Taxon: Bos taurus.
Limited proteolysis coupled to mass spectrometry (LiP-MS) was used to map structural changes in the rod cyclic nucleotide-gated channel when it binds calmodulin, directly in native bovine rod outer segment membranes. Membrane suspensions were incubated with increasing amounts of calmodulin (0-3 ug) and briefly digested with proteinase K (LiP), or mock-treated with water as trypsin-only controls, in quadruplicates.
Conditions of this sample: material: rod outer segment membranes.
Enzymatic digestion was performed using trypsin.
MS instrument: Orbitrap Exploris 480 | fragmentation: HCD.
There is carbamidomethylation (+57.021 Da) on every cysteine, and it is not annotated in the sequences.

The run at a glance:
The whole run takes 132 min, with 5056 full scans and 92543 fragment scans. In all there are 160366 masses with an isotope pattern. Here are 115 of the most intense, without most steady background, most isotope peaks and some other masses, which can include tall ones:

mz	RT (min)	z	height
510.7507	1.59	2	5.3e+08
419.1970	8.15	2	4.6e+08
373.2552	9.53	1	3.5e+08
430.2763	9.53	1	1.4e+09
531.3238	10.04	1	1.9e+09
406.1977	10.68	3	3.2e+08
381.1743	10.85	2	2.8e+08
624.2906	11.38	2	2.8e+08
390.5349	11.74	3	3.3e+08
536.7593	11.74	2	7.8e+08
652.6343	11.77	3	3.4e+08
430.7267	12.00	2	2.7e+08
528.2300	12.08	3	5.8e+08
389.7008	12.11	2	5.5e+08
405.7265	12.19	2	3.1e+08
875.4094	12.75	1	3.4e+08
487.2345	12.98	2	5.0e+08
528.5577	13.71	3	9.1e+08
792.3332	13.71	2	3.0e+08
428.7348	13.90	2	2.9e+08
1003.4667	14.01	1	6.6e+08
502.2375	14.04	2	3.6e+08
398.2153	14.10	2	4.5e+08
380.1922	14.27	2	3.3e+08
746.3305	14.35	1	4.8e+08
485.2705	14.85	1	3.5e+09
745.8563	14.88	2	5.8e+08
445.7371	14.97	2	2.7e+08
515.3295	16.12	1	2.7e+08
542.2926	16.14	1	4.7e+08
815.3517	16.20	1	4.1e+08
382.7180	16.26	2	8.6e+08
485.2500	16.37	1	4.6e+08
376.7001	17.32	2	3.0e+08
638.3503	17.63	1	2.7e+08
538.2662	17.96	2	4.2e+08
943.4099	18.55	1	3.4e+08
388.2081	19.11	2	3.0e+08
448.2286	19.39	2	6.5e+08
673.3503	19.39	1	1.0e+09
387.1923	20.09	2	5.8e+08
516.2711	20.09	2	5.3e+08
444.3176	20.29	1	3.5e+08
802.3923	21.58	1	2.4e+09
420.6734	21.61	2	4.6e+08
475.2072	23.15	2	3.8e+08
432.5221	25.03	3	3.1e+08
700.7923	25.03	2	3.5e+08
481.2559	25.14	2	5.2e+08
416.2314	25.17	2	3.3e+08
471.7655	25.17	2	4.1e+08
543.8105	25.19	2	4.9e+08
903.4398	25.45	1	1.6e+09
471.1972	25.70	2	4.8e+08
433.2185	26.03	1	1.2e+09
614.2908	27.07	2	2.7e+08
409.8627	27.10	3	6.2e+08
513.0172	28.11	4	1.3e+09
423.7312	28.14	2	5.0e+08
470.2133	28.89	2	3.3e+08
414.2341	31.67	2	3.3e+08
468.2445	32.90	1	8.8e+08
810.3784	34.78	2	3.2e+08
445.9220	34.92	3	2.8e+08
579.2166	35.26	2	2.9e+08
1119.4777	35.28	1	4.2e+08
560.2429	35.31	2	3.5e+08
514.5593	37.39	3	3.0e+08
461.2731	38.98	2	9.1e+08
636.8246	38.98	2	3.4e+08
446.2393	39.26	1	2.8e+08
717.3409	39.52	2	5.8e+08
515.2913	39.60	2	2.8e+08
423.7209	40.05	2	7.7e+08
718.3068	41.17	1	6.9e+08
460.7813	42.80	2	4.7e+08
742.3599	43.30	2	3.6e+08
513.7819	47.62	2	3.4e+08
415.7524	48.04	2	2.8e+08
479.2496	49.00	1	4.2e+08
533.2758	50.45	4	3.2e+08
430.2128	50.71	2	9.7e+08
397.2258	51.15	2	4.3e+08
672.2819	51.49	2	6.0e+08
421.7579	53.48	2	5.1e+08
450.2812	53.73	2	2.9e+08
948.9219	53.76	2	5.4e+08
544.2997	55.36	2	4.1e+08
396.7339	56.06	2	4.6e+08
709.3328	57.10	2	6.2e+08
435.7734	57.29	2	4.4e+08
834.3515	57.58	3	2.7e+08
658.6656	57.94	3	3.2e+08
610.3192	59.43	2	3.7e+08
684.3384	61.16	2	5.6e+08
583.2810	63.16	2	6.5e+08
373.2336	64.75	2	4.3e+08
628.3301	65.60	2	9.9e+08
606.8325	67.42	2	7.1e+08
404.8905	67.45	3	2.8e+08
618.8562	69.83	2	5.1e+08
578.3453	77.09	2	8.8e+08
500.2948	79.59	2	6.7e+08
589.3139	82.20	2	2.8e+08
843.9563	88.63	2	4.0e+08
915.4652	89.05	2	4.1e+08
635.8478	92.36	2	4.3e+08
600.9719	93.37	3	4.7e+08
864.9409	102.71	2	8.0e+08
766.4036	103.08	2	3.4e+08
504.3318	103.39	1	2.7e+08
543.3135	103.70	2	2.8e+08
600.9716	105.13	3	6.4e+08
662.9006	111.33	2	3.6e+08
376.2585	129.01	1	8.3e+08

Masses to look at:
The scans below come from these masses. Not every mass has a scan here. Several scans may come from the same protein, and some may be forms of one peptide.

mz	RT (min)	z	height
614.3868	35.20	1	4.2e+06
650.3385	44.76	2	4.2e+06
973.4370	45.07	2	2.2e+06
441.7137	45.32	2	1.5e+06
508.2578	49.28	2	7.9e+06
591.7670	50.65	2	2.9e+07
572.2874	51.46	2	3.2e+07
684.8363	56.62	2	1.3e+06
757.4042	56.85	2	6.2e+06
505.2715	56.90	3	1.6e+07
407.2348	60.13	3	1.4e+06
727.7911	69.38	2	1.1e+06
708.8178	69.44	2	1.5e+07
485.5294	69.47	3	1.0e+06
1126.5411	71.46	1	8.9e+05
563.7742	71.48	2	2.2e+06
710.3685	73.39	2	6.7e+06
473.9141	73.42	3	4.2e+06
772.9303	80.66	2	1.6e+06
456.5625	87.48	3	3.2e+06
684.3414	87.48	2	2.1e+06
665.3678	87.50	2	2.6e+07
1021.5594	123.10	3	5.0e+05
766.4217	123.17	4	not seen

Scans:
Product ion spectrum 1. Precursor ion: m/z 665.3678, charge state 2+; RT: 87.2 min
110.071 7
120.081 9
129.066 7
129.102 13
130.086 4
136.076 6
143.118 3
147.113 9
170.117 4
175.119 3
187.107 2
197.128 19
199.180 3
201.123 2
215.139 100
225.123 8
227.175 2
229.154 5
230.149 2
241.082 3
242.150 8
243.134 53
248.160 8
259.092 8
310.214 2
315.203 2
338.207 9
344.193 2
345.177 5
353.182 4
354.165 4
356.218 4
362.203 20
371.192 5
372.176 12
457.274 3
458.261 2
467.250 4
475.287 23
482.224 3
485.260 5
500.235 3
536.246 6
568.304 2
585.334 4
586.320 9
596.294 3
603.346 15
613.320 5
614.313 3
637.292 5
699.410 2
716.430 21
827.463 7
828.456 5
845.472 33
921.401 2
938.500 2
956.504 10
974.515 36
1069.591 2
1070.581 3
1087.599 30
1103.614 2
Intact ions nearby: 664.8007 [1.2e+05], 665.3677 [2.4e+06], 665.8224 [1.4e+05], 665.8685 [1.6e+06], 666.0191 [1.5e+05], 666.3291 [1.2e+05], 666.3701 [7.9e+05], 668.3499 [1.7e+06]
Sequence: EILEELQLNTK (prob. 0.99)
Interpreted peaks: [(215.139, "a2"), (243.134, "b2"), (974.515, "y8"), (845.472, "y7"), (1087.599, "y9"), (475.287, "y4"), (716.430, "y6"), (362.203, "y3"), (603.346, "y5"), (129.102, "y1-H2O"), (372.176, "int(LEE)"), (956.504, "y8-H2O"), (586.320, "y5-NH3"), (147.113, "y1"), (338.207, "b3-H2O"), (225.123, "b2-H2O"), (259.092, "int(EE)"), (248.160, "y2"), (242.150, "int(LQ)"), (827.463, "y7-H2O"), (345.177, "y3-NH3"), (371.192, "int(ELQ)"), (485.260, "b4"), (585.334, "y5-H2O"), (354.165, "int(LEE-H2O)"), (353.182, "int(ELQ-H2O)"), (130.086, "y1-NH3"), (356.218, "b3"), (467.250, "b4-H2O"), (500.235, "int(EELQ)"), (1070.581, "y9-NH3"), (596.294, "b5-H2O"), (241.082, "int(EE-H2O)"), (457.274, "y4-H2O"), (199.180, "int(IL-CO)"), (230.149, "y2-H2O"), (1069.591, "y9-H2O"), (227.175, "int(IL)"), (458.261, "y4-NH3"), (699.410, "y6-NH3"), (344.193, "y3-H2O")]

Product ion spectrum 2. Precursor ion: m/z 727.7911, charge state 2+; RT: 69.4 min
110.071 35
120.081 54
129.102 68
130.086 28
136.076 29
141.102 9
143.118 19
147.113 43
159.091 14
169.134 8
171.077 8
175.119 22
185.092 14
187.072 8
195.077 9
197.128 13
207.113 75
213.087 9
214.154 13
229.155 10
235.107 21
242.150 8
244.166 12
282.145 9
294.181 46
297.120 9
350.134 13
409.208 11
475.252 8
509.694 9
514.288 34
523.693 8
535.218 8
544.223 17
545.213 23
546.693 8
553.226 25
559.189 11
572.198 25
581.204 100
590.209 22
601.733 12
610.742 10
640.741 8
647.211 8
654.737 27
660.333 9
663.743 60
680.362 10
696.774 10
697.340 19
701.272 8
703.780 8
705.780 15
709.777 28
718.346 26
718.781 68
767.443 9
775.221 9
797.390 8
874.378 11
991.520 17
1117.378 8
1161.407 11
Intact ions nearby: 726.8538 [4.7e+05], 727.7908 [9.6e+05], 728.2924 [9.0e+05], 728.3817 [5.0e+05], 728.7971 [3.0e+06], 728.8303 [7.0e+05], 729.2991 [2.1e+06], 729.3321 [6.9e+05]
Sequence: SFDANSDGTLDFK with a calcium ion in place of two protons (+37.947 Da); the site is not settled (prob. 0.90)
Interpreted peaks: [(207.113, "a2"), (129.102, "y1-H2O"), (718.781, "parent-H2O^2"), (120.081, "immonium F"), (294.181, "y2"), (147.113, "y1"), (130.086, "y1-NH3"), (553.226, "y10^2"), (235.107, "b2"), (544.223, "y10-H2O^2"), (350.134, "b3"), (601.733, "y11-H2O^2"), (1161.407, "b11"), (409.208, "y3"), (610.742, "y11^2"), (680.362, "y6"), (775.221, "b7"), (535.218, "b5")]

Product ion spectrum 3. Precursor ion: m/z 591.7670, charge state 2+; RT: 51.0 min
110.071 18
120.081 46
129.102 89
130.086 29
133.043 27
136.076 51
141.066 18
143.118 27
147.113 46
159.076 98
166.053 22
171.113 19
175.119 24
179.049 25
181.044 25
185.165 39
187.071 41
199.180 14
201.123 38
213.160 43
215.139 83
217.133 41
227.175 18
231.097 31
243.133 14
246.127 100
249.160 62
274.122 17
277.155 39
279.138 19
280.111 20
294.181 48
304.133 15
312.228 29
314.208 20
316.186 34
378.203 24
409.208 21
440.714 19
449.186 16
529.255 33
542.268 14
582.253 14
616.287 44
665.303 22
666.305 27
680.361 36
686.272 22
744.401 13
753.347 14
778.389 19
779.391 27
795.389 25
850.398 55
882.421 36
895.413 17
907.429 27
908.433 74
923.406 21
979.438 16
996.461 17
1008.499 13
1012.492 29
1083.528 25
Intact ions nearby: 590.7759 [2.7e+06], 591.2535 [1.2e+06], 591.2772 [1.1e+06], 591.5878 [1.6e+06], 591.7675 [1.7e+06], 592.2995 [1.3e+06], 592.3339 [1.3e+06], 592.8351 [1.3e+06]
Against scan 2, this peptide measures about 272.05 Da lighter. The peaks in common include scan 2's y1, y2, y3 and y6.
Sequence: DANSDGTLDFK (prob. 0.99)
Interpreted peaks: [(159.076, "a2"), (129.102, "y1-H2O"), (294.181, "y2"), (120.081, "immonium F"), (147.113, "y1"), (187.071, "b2"), (277.155, "y2-NH3"), (680.361, "y6"), (882.421, "y8"), (130.086, "y1-NH3"), (795.389, "y7"), (409.208, "y3"), (996.461, "y9"), (979.438, "y9-NH3")]

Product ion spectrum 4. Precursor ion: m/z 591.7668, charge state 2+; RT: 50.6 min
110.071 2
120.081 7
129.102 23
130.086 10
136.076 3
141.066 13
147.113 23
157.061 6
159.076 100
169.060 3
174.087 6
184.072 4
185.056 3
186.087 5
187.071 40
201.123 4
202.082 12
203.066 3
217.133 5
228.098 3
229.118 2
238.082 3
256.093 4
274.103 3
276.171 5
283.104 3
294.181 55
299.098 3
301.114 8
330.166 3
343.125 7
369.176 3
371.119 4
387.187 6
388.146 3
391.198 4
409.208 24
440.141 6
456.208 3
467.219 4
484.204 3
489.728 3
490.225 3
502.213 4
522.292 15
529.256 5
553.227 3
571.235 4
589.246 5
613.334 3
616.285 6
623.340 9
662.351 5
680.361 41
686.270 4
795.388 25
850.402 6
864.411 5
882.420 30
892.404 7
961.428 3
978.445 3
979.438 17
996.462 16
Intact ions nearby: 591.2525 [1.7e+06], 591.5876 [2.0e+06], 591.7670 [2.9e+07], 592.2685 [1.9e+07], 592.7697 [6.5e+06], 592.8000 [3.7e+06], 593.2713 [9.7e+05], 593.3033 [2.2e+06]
The same precursor as scan 3 and at about the same time. The peaks in common include that scan's b2, y1, y2, y3, y6, y7, y8 and y9.
Sequence: DANSDGTLDFK (prob. 0.99)
Interpreted peaks: [(159.076, "a2"), (294.181, "y2"), (680.361, "y6"), (187.071, "b2"), (882.420, "y8"), (795.388, "y7"), (409.208, "y3"), (147.113, "y1"), (129.102, "y1-H2O"), (979.438, "y9-NH3"), (996.462, "y9"), (522.292, "y4"), (202.082, "int(NS)"), (130.086, "y1-NH3"), (623.340, "y5"), (301.114, "b3"), (120.081, "immonium F"), (387.187, "int(DGTL)"), (174.087, "int(NS-CO)"), (186.087, "int(AN)"), (276.171, "y2-H2O"), (864.411, "y8-H2O"), (662.351, "y6-H2O"), (371.119, "b4-NH3"), (201.123, "int(LD-CO)"), (391.198, "y3-H2O"), (256.093, "int(DGT-H2O)"), (184.072, "int(NS-H2O)"), (490.225, "y9-NH3^2"), (169.060, "b2-H2O"), (185.056, "int(SD-H2O)"), (283.104, "b3-H2O"), (978.445, "y9-H2O"), (489.728, "y9-H2O^2"), (330.166, "int(TLD)"), (203.066, "int(SD)"), (388.146, "b4"), (274.103, "int(DGT)"), (229.118, "int(LD)")]

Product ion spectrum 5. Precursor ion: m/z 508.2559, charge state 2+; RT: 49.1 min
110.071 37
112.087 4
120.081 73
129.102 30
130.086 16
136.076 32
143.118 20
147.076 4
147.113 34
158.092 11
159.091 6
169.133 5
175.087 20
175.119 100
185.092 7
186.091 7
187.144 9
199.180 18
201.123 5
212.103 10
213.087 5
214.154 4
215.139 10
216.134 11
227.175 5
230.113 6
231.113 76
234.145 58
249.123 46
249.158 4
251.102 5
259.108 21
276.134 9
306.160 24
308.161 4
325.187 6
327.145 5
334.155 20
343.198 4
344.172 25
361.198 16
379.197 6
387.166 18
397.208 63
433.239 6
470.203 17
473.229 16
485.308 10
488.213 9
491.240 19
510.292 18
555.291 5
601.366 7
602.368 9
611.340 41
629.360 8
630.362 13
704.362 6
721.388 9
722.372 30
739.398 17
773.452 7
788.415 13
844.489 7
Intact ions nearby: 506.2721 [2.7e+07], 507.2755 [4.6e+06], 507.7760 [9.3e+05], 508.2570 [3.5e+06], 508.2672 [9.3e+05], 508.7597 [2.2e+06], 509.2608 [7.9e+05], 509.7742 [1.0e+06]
Sequence: EFQTIYSK (prob. 0.99)
Interpreted peaks: [(120.081, "immonium F"), (397.208, "y3"), (234.145, "y2"), (249.123, "a2"), (611.340, "y5"), (147.113, "y1"), (136.076, "immonium Y"), (129.102, "y1-H2O"), (722.372, "y6-NH3"), (259.108, "b2-H2O"), (510.292, "y4"), (387.166, "b3-H2O"), (739.398, "y6"), (130.086, "y1-NH3"), (361.198, "y6-H2O^2"), (216.134, "y2-H2O"), (212.103, "int(QT-H2O)"), (215.139, "int(TI)"), (276.134, "int(FQ)"), (187.144, "int(TI-CO)"), (721.388, "y6-H2O"), (488.213, "b4-H2O"), (230.113, "int(QT)"), (379.197, "y3-H2O"), (325.187, "int(QTI-H2O)"), (251.102, "int(YS)"), (343.198, "int(QTI)")]

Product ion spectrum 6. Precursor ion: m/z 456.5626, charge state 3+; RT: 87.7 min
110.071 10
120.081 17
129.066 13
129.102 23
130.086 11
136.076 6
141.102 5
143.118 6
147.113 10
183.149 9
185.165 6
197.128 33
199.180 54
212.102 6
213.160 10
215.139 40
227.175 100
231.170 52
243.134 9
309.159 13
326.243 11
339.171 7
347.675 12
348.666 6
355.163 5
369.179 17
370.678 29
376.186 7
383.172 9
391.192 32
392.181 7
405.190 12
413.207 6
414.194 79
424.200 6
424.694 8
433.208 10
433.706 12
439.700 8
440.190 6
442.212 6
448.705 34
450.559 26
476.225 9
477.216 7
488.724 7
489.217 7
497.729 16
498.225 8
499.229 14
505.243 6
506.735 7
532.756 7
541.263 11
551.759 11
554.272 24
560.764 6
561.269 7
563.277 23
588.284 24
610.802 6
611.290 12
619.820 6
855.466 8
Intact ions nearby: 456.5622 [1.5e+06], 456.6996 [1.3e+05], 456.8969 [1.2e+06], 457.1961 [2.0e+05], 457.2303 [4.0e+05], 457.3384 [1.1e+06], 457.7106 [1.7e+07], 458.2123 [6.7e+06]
Sequence: EILEELQLNTK and a calcium ion in place of two protons (+37.947 Da), position not fixed by the fragments (prob. 0.90)
Interpreted peaks: [(215.139, "a2"), (450.559, "parent-H2O^3"), (554.272, "y9-H2O^2"), (563.277, "y9^2"), (129.102, "y1-H2O"), (497.729, "y8-H2O^2"), (130.086, "y1-NH3"), (147.113, "y1"), (433.208, "y7-H2O^2"), (243.134, "b2"), (498.225, "y8-NH3^2"), (506.735, "y8^2"), (442.212, "y7^2"), (619.820, "y10^2")]

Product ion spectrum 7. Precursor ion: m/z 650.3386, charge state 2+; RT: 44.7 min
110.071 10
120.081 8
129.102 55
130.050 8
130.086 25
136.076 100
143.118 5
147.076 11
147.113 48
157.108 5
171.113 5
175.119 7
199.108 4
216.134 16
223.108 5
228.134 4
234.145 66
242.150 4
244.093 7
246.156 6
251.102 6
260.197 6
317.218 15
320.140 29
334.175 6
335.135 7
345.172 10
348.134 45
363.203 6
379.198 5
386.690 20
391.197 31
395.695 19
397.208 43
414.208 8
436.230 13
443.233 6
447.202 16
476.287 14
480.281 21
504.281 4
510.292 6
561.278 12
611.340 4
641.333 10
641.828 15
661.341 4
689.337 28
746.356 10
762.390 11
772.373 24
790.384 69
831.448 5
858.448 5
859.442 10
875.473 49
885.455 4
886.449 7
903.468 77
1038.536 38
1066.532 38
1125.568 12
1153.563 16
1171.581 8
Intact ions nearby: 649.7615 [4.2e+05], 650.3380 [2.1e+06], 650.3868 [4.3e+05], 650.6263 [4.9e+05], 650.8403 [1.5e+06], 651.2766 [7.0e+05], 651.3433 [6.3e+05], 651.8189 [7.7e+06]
Compared with scan 5, this peptide measures about 284.17 Da heavier. Recurring here: scan 5's y1, y2, y3, y4 and y5.
Sequence: RQEFQTIYSK (prob. 0.99)
Interpreted peaks: [(136.076, "immonium Y"), (903.468, "b7"), (790.384, "b6"), (234.145, "y2"), (129.102, "y1-H2O"), (875.473, "a7"), (147.113, "y1"), (397.208, "y3"), (1066.532, "b8"), (1038.536, "a8"), (689.337, "b5"), (130.086, "y1-NH3"), (772.373, "b6-H2O"), (386.690, "b6-H2O^2"), (395.695, "b6^2"), (216.134, "y2-H2O"), (1153.563, "b9"), (641.828, "parent-NH3^2"), (561.278, "b4"), (1125.568, "a9"), (762.390, "a6"), (345.172, "b5^2"), (641.333, "parent-H2O^2"), (414.208, "b3"), (120.081, "immonium F"), (886.449, "b7-NH3"), (443.233, "b7-H2O^2"), (251.102, "int(YS)"), (510.292, "y4"), (379.198, "y3-H2O"), (223.108, "int(YS-CO)"), (661.341, "a5"), (611.340, "y5"), (885.455, "b7-H2O")]

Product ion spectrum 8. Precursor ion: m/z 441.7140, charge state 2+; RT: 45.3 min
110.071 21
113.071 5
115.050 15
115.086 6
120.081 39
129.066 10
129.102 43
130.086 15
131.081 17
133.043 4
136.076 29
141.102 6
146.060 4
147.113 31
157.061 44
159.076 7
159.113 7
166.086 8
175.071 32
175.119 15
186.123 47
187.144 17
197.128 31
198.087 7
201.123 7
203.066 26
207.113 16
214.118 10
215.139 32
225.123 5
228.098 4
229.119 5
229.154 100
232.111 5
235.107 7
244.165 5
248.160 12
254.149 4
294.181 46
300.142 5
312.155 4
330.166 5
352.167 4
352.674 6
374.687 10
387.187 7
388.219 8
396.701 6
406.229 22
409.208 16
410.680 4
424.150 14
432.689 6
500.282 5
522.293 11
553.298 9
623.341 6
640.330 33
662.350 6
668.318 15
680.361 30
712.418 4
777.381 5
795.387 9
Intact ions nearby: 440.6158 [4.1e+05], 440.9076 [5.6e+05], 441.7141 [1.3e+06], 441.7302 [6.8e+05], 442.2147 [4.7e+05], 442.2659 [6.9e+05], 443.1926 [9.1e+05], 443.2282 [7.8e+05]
Relative to scan 4, the neutral mass is about 300.11 Da lighter. Shared peaks include that scan's y1, y2, y3, y4, y5, y6 and y7.
Sequence: SDGTLDFK (prob. 0.99)
Interpreted peaks: [(294.181, "y2"), (129.102, "y1-H2O"), (120.081, "immonium F"), (175.071, "a2"), (147.113, "y1"), (680.361, "y6"), (203.066, "b2"), (409.208, "y3"), (130.086, "y1-NH3"), (522.293, "y4"), (795.387, "y7"), (387.187, "int(DGTL)"), (662.350, "y6-H2O"), (623.341, "y5"), (330.166, "int(TLD)"), (777.381, "y7-H2O"), (312.155, "int(TLD-H2O)")]

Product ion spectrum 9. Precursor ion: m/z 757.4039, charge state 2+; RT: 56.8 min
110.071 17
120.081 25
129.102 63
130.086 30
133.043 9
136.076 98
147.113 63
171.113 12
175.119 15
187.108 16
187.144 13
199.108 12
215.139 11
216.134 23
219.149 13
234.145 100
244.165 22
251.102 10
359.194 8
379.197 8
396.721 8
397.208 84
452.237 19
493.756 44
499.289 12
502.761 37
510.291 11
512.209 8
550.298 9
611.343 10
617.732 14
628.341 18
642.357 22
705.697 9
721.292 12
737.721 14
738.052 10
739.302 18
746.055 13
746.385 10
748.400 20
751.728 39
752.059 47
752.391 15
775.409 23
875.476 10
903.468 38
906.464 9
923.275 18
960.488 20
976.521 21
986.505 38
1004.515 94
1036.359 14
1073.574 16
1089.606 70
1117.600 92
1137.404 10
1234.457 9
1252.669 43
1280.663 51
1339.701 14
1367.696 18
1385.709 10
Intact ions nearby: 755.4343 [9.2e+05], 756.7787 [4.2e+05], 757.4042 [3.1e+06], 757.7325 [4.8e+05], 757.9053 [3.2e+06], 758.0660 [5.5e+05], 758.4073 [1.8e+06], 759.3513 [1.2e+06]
Against scan 7, this peptide measures about 214.13 Da heavier. Shared peaks include that scan's y1, y2, y3, y4 and y5. Shifted by that mass, divided by the ion's charge: that scan's b3 to 628.341 (b5 here), b4 to 775.409 (b6 here), b5 to 903.468 (b7 here), b5^2 to 452.237 (b7^2 here), b6 to 1004.515 (b8 here).
Sequence: ITRQEFQTIYSK (prob. 0.99)
Interpreted peaks: [(234.145, "y2"), (136.076, "immonium Y"), (1004.515, "b8"), (1117.600, "b9"), (397.208, "y3"), (1089.606, "a9"), (129.102, "y1-H2O"), (147.113, "y1"), (1280.663, "b10"), (493.756, "b8-H2O^2"), (1252.669, "a10"), (986.505, "b8-H2O"), (903.468, "b7"), (502.761, "b8^2"), (130.086, "y1-NH3"), (120.081, "immonium F"), (216.134, "y2-H2O"), (775.409, "b6"), (976.521, "a8"), (748.400, "parent-H2O^2"), (452.237, "b7^2"), (628.341, "b5"), (1367.696, "b11"), (1339.701, "a11"), (187.144, "a2"), (215.139, "b2"), (510.291, "y4"), (611.343, "y5"), (251.102, "int(YS)"), (875.476, "a7"), (550.298, "b9-H2O^2"), (379.197, "y3-H2O")]

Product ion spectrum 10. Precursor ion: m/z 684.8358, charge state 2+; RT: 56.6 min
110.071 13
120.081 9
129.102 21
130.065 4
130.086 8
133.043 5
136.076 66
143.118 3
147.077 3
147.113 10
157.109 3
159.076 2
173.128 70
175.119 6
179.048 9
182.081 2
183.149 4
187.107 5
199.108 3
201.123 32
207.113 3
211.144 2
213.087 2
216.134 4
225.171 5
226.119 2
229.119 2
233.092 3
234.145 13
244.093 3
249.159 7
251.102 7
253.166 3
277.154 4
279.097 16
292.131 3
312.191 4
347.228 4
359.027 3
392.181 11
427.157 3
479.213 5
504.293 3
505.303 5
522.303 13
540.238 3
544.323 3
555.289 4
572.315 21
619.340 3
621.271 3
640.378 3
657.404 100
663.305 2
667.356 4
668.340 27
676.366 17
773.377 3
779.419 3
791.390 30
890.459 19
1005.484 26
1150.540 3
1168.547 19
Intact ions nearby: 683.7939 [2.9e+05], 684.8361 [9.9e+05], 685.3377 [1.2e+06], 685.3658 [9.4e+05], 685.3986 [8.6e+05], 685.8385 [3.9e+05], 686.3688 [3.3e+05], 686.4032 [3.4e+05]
Sequence: SLYDVDGNGTISK (prob. 0.99)
Interpreted peaks: [(173.128, "a2"), (136.076, "immonium Y"), (201.123, "b2"), (791.390, "y8"), (1005.484, "y10"), (129.102, "y1-H2O"), (890.459, "y9"), (1168.547, "y11"), (676.366, "y7"), (279.097, "int(YD)"), (234.145, "y2"), (392.181, "int(LYD)"), (147.113, "y1"), (130.086, "y1-NH3"), (251.102, "int(YD-CO)"), (249.159, "int(LY-CO)"), (479.213, "b4"), (505.303, "y5"), (347.228, "y3"), (216.134, "y2-H2O"), (277.154, "int(LY)"), (773.377, "y8-H2O"), (619.340, "y6"), (1150.540, "y11-H2O"), (159.076, "int(GT)")]

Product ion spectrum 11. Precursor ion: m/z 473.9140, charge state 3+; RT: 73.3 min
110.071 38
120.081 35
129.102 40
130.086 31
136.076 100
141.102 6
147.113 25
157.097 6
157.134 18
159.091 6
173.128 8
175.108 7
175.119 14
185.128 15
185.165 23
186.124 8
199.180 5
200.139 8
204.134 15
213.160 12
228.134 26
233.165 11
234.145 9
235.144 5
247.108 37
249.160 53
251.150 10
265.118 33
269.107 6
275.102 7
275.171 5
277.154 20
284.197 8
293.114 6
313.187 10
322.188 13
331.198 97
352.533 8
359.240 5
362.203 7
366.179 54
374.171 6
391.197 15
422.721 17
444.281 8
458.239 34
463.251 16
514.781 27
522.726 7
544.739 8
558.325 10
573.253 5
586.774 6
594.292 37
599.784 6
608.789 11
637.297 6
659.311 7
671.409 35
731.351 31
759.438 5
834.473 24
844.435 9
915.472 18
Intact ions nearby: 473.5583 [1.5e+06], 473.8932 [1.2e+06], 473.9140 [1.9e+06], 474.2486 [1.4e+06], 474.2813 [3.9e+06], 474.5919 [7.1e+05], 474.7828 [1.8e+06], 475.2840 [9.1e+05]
Sequence: EYVIALHMTSAGK (prob. 0.99)
Interpreted peaks: [(136.076, "immonium Y"), (366.179, "y7^2"), (129.102, "y1-H2O"), (110.071, "immonium H"), (594.292, "y6"), (458.239, "y9^2"), (265.118, "a2"), (731.351, "y7"), (130.086, "y1-NH3"), (514.781, "y10^2"), (147.113, "y1"), (185.165, "int(VI-CO)"), (915.472, "y9"), (157.134, "int(IA-CO)"), (422.721, "y8^2"), (463.251, "y5"), (204.134, "y2"), (185.128, "int(IA)"), (322.188, "int(ALH)"), (213.160, "int(VI)"), (251.150, "int(LH)"), (844.435, "y8"), (284.197, "int(VIA)"), (186.124, "y2-H2O"), (362.203, "y4"), (275.102, "b2-H2O"), (374.171, "b3-H2O"), (269.107, "int(HM)"), (293.114, "b2"), (275.171, "y3")]

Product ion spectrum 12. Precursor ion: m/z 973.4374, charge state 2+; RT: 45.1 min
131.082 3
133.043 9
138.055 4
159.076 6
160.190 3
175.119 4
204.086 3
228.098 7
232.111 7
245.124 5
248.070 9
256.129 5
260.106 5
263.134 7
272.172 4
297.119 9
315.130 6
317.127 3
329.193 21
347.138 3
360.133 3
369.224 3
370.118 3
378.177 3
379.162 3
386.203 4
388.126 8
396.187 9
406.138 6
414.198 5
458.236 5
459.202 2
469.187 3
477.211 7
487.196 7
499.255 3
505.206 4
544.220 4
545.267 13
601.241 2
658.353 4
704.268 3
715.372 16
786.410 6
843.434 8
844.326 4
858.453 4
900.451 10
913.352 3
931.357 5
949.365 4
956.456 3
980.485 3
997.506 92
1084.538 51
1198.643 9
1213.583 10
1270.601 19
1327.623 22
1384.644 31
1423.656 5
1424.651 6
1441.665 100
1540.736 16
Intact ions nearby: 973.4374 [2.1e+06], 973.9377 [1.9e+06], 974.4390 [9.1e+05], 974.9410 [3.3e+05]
Sequence: GTSCVGGGGESPGGAGLSEGPR (prob. 0.99)
Interpreted peaks: [(1441.665, "y17"), (997.506, "y11"), (1084.538, "y12"), (1384.644, "y16"), (1327.623, "y15"), (329.193, "y3"), (1270.601, "y14"), (715.372, "y7"), (1540.736, "y18"), (545.267, "y5"), (1213.583, "y13"), (900.451, "y10"), (248.070, "int(SC)"), (133.043, "immonium C(cam)"), (388.126, "b4-H2O"), (843.434, "y9"), (487.196, "b5-H2O"), (232.111, "int(CV-CO)"), (228.098, "b3-H2O"), (477.211, "a5"), (159.076, "b2"), (406.138, "b4"), (1424.651, "y17-NH3"), (786.410, "y8"), (1423.656, "y17-H2O"), (458.236, "y4"), (931.357, "b11-H2O"), (260.106, "int(CV)"), (272.172, "y2"), (544.220, "b6-H2O"), (175.119, "y1"), (844.326, "b10-H2O"), (949.365, "b11"), (658.353, "y6"), (505.206, "b5"), (499.255, "y11^2"), (317.127, "int(CVG)"), (980.485, "y11-NH3"), (347.138, "int(SCV)"), (131.082, "a2"), (601.241, "b7-H2O")]

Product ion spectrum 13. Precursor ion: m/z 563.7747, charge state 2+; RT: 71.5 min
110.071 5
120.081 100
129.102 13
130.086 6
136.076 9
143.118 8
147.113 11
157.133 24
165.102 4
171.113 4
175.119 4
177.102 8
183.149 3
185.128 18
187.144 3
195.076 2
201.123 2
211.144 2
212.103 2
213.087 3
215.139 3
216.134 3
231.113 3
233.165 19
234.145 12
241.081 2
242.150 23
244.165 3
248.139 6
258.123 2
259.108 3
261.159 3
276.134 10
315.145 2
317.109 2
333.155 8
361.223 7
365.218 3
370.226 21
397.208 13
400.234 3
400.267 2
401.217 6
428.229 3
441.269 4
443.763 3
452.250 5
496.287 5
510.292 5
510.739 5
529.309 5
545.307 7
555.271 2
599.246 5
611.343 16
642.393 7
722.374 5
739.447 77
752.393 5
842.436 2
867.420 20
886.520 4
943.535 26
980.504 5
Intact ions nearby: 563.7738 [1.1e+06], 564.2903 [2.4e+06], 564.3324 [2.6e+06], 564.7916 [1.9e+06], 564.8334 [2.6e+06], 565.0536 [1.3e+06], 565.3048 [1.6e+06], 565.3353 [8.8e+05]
Relative to scan 5, the neutral mass is about 111.04 Da heavier. Recurring here: that scan's y1, y2, y3, y4 and y5.
Sequence: (-17.03)-QEFQTIYSK (prob. 0.99)
Interpreted peaks: [(120.081, "immonium F"), (611.343, "y5"), (397.208, "y3"), (129.102, "y1-H2O"), (234.145, "y2"), (147.113, "y1"), (136.076, "immonium Y"), (130.086, "y1-NH3"), (722.374, "y6-NH3"), (599.246, "b5-H2O"), (510.292, "y4"), (213.087, "a2"), (216.134, "y2-H2O"), (241.081, "b2")]
Probably co-isolated: FLDSNVSFAK (2+, m/z 564.29): b2 261.159, y3 365.218, y4 452.250, y7 752.393, y8 867.420, y9 980.504

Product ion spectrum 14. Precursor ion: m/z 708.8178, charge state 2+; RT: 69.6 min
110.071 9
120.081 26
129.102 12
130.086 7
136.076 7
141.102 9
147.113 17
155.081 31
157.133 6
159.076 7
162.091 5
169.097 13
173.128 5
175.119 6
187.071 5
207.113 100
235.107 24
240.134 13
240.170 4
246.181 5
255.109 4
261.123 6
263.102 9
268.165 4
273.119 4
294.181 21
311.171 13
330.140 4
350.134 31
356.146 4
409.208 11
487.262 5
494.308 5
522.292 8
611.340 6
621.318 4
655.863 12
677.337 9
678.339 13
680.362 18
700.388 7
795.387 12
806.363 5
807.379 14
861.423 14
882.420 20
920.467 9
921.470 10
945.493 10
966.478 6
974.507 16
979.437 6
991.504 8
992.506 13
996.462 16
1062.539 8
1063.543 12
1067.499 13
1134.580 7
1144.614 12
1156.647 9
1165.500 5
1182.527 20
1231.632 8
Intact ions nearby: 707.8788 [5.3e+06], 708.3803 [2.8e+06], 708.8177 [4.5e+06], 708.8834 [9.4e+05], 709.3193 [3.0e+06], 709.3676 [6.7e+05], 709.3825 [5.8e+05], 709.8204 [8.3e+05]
Compared with scan 2, this peptide measures about 37.95 Da lighter. Shared peaks include that scan's b2, b3, y1, y2, y3 and y6.
Sequence: SFDANSDGTLDFK (prob. 0.99)
Interpreted peaks: [(207.113, "a2"), (350.134, "b3"), (120.081, "immonium F"), (235.107, "b2"), (294.181, "y2"), (882.420, "y8"), (1182.527, "y11"), (680.362, "y6"), (147.113, "y1"), (996.462, "y9"), (1067.499, "y10"), (129.102, "y1-H2O"), (795.387, "y7"), (409.208, "y3"), (263.102, "int(FD)"), (522.292, "y4"), (130.086, "y1-NH3"), (159.076, "int(GT)"), (979.437, "y9-NH3"), (1165.500, "y11-NH3"), (187.071, "int(DA)"), (273.119, "int(ANS)"), (255.109, "int(ANS-H2O)")]

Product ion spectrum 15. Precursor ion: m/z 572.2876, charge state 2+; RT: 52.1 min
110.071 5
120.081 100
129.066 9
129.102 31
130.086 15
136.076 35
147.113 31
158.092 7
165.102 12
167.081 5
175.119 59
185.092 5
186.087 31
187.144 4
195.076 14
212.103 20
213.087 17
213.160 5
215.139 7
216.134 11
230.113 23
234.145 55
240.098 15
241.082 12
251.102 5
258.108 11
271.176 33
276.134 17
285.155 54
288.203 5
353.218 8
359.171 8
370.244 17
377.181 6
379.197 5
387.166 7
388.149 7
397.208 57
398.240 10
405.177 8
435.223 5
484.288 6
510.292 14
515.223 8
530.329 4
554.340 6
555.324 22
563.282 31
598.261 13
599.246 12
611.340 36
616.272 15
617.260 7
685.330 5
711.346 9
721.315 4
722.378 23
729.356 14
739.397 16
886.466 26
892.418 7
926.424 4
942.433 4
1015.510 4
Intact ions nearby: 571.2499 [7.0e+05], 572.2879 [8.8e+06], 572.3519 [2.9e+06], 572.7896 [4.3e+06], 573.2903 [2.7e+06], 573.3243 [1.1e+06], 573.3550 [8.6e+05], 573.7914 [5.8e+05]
Against scan 13, the neutral mass is about 17.03 Da heavier. The peaks in common include that scan's y1, y2, y3, y4 and y5. Moved by the same mass: that scan's b2 to 258.108.
Sequence: QEFQTIYSK (prob. 0.99)
Interpreted peaks: [(120.081, "immonium F"), (397.208, "y3"), (234.145, "y2"), (611.340, "y5"), (136.076, "immonium Y"), (563.282, "parent-H2O^2"), (147.113, "y1"), (129.102, "y1-H2O"), (886.466, "y7"), (722.378, "y6-NH3"), (230.113, "a2"), (276.134, "int(FQ)"), (739.397, "y6"), (616.272, "b5-H2O"), (130.086, "y1-NH3"), (240.098, "b2-H2O"), (510.292, "y4"), (729.356, "b6-H2O"), (241.082, "b2-NH3"), (258.108, "b2"), (216.134, "y2-H2O"), (405.177, "b3"), (515.223, "b4-H2O"), (892.418, "b7-H2O"), (387.166, "b3-H2O"), (215.139, "int(TI)"), (388.149, "b3-NH3"), (617.260, "b5-NH3"), (377.181, "a3"), (379.197, "y3-H2O"), (251.102, "int(YS)"), (435.223, "y7-NH3^2"), (1015.510, "y8"), (187.144, "int(TI-CO)")]

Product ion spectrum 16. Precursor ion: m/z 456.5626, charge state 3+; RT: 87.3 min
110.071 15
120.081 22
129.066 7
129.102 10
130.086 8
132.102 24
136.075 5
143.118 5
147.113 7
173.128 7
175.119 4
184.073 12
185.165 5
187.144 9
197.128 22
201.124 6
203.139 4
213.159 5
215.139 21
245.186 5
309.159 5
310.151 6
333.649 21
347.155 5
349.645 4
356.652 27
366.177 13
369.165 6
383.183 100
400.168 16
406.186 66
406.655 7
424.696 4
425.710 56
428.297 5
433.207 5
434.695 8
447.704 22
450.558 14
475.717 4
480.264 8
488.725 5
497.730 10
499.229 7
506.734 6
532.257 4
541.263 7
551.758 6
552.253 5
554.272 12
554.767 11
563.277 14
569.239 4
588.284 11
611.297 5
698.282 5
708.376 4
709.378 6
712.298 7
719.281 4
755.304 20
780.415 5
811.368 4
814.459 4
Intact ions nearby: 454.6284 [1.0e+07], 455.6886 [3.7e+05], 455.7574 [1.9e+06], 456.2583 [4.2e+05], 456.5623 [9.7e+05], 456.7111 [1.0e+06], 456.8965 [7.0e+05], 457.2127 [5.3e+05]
Sequence: EILEELQLNTK plus a calcium ion in place of two protons (+37.947 Da), site not determined (prob. 0.25) or anything else (prob. 0.75)
Interpreted peaks: [(215.139, "a2"), (450.558, "parent-H2O^3"), (563.277, "y9^2"), (554.272, "y9-H2O^2"), (554.767, "y9-NH3^2"), (129.102, "y1-H2O"), (497.730, "y8-H2O^2"), (130.086, "y1-NH3"), (147.113, "y1"), (506.734, "y8^2"), (611.297, "y10-NH3^2"), (433.207, "y7-H2O^2")]

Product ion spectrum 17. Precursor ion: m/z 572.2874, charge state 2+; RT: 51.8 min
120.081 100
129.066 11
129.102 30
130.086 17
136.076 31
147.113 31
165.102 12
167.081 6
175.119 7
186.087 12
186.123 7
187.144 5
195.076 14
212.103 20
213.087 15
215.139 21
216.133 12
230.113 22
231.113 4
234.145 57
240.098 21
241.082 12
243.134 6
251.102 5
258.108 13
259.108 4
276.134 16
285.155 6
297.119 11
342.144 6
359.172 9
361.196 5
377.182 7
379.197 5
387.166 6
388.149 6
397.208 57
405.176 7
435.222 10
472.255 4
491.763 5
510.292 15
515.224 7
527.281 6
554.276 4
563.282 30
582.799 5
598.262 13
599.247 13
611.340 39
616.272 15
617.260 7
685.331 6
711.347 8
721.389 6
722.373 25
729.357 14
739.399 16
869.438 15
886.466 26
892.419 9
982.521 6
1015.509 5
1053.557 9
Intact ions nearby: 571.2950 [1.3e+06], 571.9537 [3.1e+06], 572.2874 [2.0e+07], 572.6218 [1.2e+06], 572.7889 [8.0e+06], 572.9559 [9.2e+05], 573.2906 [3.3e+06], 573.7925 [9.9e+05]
Same precursor as scan 15 and at about the same time. Shared peaks include scan 15's y1, y2, y3, y4, y5, y6, y7 and y8.
Sequence: QEFQTIYSK (prob. 0.99)
Interpreted peaks: [(120.081, "immonium F"), (397.208, "y3"), (234.145, "y2"), (611.340, "y5"), (147.113, "y1"), (136.076, "immonium Y"), (563.282, "parent-H2O^2"), (129.102, "y1-H2O"), (886.466, "y7"), (722.373, "y6-NH3"), (230.113, "a2"), (240.098, "b2-H2O"), (215.139, "int(TI)"), (130.086, "y1-NH3"), (276.134, "int(FQ)"), (739.399, "y6"), (616.272, "b5-H2O"), (510.292, "y4"), (869.438, "y7-NH3"), (729.357, "b6-H2O"), (258.108, "b2"), (216.133, "y2-H2O"), (241.082, "b2-NH3"), (435.222, "y7-NH3^2"), (892.419, "b7-H2O"), (405.176, "b3"), (377.182, "a3"), (617.260, "b5-NH3"), (515.224, "b4-H2O"), (388.149, "b3-NH3"), (387.166, "b3-H2O"), (721.389, "y6-H2O"), (379.197, "y3-H2O"), (1015.509, "y8"), (187.144, "int(TI-CO)"), (251.102, "int(YS)"), (361.196, "y6-H2O^2")]

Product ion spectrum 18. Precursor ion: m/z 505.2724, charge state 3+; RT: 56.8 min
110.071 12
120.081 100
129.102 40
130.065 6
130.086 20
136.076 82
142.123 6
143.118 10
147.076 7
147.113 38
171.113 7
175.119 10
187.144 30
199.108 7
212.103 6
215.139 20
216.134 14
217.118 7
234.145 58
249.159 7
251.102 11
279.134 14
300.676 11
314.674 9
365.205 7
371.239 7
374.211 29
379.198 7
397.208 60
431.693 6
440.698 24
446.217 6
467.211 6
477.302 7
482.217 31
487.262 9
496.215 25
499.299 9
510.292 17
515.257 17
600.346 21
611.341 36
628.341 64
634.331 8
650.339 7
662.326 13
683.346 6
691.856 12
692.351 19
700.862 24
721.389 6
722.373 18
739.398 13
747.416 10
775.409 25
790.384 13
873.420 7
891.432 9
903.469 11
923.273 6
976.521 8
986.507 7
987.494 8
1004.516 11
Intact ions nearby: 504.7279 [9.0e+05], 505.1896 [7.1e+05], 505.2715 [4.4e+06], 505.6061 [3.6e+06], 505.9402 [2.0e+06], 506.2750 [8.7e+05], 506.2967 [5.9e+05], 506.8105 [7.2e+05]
Same neutral mass as scan 9, at another charge and at about the same time. The peaks in common include scan 9's b6, b7, b8, y1, y2, y3, y4 and y5.
Sequence: ITRQEFQTIYSK (prob. 0.99)
Interpreted peaks: [(120.081, "immonium F"), (136.076, "immonium Y"), (628.341, "b5"), (397.208, "y3"), (234.145, "y2"), (129.102, "y1-H2O"), (147.113, "y1"), (611.341, "y5"), (187.144, "a2"), (775.409, "b6"), (700.862, "y11^2"), (600.346, "a5"), (215.139, "b2"), (130.086, "y1-NH3"), (692.351, "y11-NH3^2"), (722.373, "y6-NH3"), (510.292, "y4"), (515.257, "int(TRQE)"), (216.134, "y2-H2O"), (739.398, "y6"), (691.856, "y11-H2O^2"), (1004.516, "b8"), (251.102, "int(YS)"), (903.469, "b7"), (747.416, "a6"), (314.674, "b5^2"), (499.299, "b4"), (987.494, "b8-NH3"), (976.521, "a8"), (986.507, "b8-H2O"), (371.239, "b3"), (379.198, "y3-H2O"), (217.118, "y2-NH3"), (199.108, "y3^2"), (650.339, "y10^2"), (721.389, "y6-H2O")]

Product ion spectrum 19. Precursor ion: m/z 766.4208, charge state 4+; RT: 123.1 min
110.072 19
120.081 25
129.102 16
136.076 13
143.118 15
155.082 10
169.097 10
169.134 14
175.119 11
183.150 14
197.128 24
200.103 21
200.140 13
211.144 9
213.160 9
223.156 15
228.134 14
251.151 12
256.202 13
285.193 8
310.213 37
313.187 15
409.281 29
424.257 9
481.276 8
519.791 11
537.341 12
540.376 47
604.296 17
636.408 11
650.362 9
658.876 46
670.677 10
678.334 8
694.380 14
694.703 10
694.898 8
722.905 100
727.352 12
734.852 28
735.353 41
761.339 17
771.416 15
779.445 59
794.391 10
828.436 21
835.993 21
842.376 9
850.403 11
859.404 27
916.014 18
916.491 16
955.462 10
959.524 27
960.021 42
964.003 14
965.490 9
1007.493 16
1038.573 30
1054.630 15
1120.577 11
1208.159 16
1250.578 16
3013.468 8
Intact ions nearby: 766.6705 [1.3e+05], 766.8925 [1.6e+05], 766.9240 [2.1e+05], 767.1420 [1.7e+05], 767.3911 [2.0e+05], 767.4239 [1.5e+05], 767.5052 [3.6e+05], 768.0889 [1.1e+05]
Sequence: AGALPAPAPAAASVSCLLGAPGGPRPQLELPR (prob. 0.90)
Interpreted peaks: [(722.905, "y14^2"), (779.445, "y15^2"), (658.876, "y12^2"), (959.524, "b12"), (200.103, "b3"), (835.993, "y16^2"), (313.187, "b4"), (175.119, "y1"), (650.362, "y12-NH3^2"), (285.193, "a4"), (481.276, "b6")]

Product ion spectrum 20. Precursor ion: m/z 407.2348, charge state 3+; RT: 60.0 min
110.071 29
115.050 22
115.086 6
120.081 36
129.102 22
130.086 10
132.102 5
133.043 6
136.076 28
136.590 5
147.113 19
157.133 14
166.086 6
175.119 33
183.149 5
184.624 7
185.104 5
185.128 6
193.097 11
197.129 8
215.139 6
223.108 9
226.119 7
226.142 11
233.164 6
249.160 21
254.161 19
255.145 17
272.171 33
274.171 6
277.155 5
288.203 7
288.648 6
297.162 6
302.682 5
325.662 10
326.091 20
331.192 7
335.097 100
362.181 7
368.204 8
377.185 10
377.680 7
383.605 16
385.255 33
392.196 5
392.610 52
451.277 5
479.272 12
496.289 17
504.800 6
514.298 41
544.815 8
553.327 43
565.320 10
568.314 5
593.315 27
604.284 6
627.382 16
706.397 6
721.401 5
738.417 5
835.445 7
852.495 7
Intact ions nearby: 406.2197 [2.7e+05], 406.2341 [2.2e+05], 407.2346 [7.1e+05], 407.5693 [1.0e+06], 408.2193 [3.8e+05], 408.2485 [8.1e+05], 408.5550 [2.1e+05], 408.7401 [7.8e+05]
Sequence: GGPRPQLELPR (prob. 0.99)
Interpreted peaks: [(553.327, "y9^2"), (514.298, "y4"), (175.119, "y1"), (272.171, "y2"), (385.255, "y3"), (593.315, "b6"), (115.050, "b2"), (254.161, "y2-H2O"), (255.145, "y2-NH3"), (496.289, "y4-H2O"), (627.382, "y5"), (479.272, "int(PRPQ)"), (565.320, "a6"), (544.815, "y9-NH3^2"), (368.204, "b4"), (852.495, "y7"), (835.445, "b8"), (504.800, "y8^2"), (288.648, "b6-NH3^2"), (706.397, "b7"), (297.162, "b6^2"), (738.417, "y6-NH3"), (721.401, "int(PRPQLE)"), (136.590, "y2^2")]

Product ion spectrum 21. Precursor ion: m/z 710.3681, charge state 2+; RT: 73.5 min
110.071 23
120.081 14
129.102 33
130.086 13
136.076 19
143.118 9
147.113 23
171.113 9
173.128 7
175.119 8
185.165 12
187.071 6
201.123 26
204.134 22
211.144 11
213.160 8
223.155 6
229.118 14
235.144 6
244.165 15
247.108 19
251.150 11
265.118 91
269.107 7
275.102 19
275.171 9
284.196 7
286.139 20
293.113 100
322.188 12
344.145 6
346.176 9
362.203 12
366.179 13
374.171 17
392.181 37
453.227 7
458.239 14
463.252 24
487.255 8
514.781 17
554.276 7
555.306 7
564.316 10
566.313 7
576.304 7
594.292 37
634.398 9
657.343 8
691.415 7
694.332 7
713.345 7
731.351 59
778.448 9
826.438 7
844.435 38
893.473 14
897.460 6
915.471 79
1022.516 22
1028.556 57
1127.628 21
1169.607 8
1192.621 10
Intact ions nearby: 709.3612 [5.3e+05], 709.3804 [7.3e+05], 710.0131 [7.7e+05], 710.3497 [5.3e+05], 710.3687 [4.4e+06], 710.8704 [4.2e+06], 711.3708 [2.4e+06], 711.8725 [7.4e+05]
Same neutral mass as scan 11, at another charge and at about the same time. The peaks in common include scan 11's y5, y6, y7, y7^2, y8, y9, y9^2 and y10^2.
Sequence: EYVIALHMTSAGK (prob. 0.99)
Interpreted peaks: [(293.113, "b2"), (265.118, "a2"), (915.471, "y9"), (731.351, "y7"), (1028.556, "y10"), (844.435, "y8"), (594.292, "y6"), (392.181, "b3"), (129.102, "y1-H2O"), (463.252, "y5"), (110.071, "immonium H"), (147.113, "y1"), (204.134, "y2"), (1127.628, "y11"), (136.076, "immonium Y"), (275.102, "b2-H2O"), (374.171, "b3-H2O"), (514.781, "y10^2"), (458.239, "y9^2"), (130.086, "y1-NH3"), (366.179, "y7^2"), (185.165, "int(VI-CO)"), (362.203, "y4"), (322.188, "int(ALH)"), (251.150, "int(LH)"), (564.316, "y11^2"), (275.171, "y3"), (213.160, "int(VI)"), (487.255, "b4-H2O"), (284.196, "int(VIA)"), (826.438, "b7"), (713.345, "y7-H2O"), (269.107, "int(HM)"), (576.304, "b5"), (453.227, "int(ALHM)"), (555.306, "y11-H2O^2"), (897.460, "y9-H2O"), (223.155, "int(LH-CO)")]

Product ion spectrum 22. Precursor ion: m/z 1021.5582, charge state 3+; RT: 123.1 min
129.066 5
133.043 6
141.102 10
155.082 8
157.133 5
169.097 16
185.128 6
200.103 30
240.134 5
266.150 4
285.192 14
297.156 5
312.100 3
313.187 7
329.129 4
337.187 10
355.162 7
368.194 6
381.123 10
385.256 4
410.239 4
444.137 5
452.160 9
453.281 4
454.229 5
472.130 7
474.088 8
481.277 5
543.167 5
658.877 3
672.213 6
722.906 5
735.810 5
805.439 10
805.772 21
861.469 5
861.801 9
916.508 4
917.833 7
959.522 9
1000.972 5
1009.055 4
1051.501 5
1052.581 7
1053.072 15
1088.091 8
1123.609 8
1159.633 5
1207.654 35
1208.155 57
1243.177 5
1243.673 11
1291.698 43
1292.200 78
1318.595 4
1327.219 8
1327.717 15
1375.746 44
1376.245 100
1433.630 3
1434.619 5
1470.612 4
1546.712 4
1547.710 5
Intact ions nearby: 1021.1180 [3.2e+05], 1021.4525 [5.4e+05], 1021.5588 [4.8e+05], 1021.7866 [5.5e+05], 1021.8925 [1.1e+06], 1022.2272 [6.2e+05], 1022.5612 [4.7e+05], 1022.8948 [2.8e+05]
Same neutral mass as scan 19, in a different charge state and at about the same time. Recurring here: scan 19's b3, b4, b6, y12^2 and y14^2.
Sequence: AGALPAPAPAAASVSCLLGAPGGPRPQLELPR (prob. 0.90)
Interpreted peaks: [(1376.245, "y28^2 13C"), (1292.200, "y26^2 13C"), (1208.155, "y24^2 13C"), (1375.746, "y28^2"), (1291.698, "y26^2"), (1207.654, "y24^2"), (200.103, "b3"), (1327.717, "y27^2 13C"), (285.192, "a4"), (1243.673, "y25^2 13C"), (337.187, "int(PAPA)"), (1088.091, "y21^2"), (1123.609, "y22^2"), (1327.219, "y27^2"), (313.187, "b4"), (1052.581, "y20^2"), (133.043, "immonium C(cam)"), (481.277, "b6"), (240.134, "int(APA)"), (1243.177, "y25^2"), (129.066, "b2"), (722.906, "y14^2"), (266.150, "int(PAP)"), (1009.055, "y19^2"), (385.256, "y3"), (453.281, "a6"), (410.239, "b5"), (658.877, "y12^2")]

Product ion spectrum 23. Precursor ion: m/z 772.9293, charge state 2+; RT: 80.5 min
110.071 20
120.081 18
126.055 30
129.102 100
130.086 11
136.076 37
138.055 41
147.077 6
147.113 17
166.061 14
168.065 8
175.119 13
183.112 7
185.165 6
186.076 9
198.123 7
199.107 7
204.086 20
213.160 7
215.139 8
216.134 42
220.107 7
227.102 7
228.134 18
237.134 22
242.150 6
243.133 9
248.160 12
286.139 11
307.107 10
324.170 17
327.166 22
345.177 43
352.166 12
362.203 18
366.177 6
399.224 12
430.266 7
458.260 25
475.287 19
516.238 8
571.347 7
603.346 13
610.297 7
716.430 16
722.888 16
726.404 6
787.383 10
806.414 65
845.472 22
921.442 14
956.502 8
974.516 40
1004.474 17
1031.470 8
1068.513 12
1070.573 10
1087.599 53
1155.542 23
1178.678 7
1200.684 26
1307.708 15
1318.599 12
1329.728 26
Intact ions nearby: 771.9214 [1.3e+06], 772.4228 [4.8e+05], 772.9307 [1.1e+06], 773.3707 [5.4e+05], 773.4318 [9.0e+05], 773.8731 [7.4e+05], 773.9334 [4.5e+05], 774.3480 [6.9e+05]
Compared with scan 1, this peptide measures about 215.12 Da heavier. Shared peaks include that scan's y2, y3, y4, y5, y6, y7, y8 and y9. Shifted by that mass: that scan's b2 to 458.260 (b4 here), b3 to 571.347 (b5 here).
Sequence: SKEILEELQLNTK (prob. 0.99)
Interpreted peaks: [(129.102, "y1-H2O"), (1087.599, "y9"), (345.177, "b3"), (216.134, "b2"), (974.516, "y8"), (1329.728, "y11"), (1200.684, "y10"), (458.260, "b4"), (327.166, "b3-H2O"), (845.472, "y7"), (475.287, "y4"), (362.203, "y3"), (147.113, "y1"), (716.430, "y6"), (603.346, "y5"), (248.160, "y2"), (130.086, "y1-NH3"), (1070.573, "b9"), (956.502, "y8-H2O"), (198.123, "b2-H2O"), (571.347, "b5"), (430.266, "a4"), (199.107, "b2-NH3")]

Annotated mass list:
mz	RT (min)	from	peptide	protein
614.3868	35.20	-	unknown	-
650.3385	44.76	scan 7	RQEFQTIYSK	RCVRN
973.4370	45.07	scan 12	GTSCVGGGGESPGGAGLSEGPR	INAFM1
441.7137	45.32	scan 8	SDGTLDFK	RCVRN
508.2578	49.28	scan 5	EFQTIYSK	RCVRN
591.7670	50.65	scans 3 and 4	DANSDGTLDFK	RCVRN
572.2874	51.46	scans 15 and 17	QEFQTIYSK	RCVRN
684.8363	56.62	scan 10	SLYDVDGNGTISK	RCVRN
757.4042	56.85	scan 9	ITRQEFQTIYSK	RCVRN
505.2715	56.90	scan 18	ITRQEFQTIYSK	RCVRN
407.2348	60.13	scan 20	GGPRPQLELPR	INAFM1
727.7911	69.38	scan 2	SFDANSDGTLDFK with a calcium ion in place of two protons (+37.947 Da) (unlocalised)	RCVRN
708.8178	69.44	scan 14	SFDANSDGTLDFK	RCVRN
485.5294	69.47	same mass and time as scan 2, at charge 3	SFDANSDGTLDFK + a calcium ion in place of two protons (+37.947 Da) (site open)	RCVRN
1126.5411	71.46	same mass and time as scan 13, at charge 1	(-17.03)-QEFQTIYSK	RCVRN
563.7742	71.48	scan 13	(-17.03)-QEFQTIYSK	RCVRN
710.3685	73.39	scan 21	EYVIALHMTSAGK	RCVRN
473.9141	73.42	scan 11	EYVIALHMTSAGK	RCVRN
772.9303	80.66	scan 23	SKEILEELQLNTK	RCVRN
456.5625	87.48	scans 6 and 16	EILEELQLNTK and a calcium ion in place of two protons (+37.947 Da), position not fixed by the fragments	RCVRN
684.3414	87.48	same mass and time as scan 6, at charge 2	EILEELQLNTK with a calcium ion in place of two protons (+37.947 Da); the site is not settled	RCVRN
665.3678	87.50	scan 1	EILEELQLNTK	RCVRN
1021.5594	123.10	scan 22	AGALPAPAPAAASVSCLLGAPGGPRPQLELPR	INAFM1
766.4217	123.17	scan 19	AGALPAPAPAAASVSCLLGAPGGPRPQLELPR	INAFM1

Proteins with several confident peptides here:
- Scans 1, 2, 3, 4, 5, 6, 7, 8, 9, 10, 11, 13, 14, 15, 17, 18, 21 and 23: 11 peptides of Recoverin (RCVRN, P21457). These scans cover residues 10-22, 44-55, 72-97 and 107-119 of its 202 residues. Scan 16 may belong here too.
- Scans 12, 19, 20 and 22: 3 peptides of InaF motif containing 1 (INAFM1, A0A3Q1MRM1). These scans cover residues 3-24 and 80-111 of its 145 residues.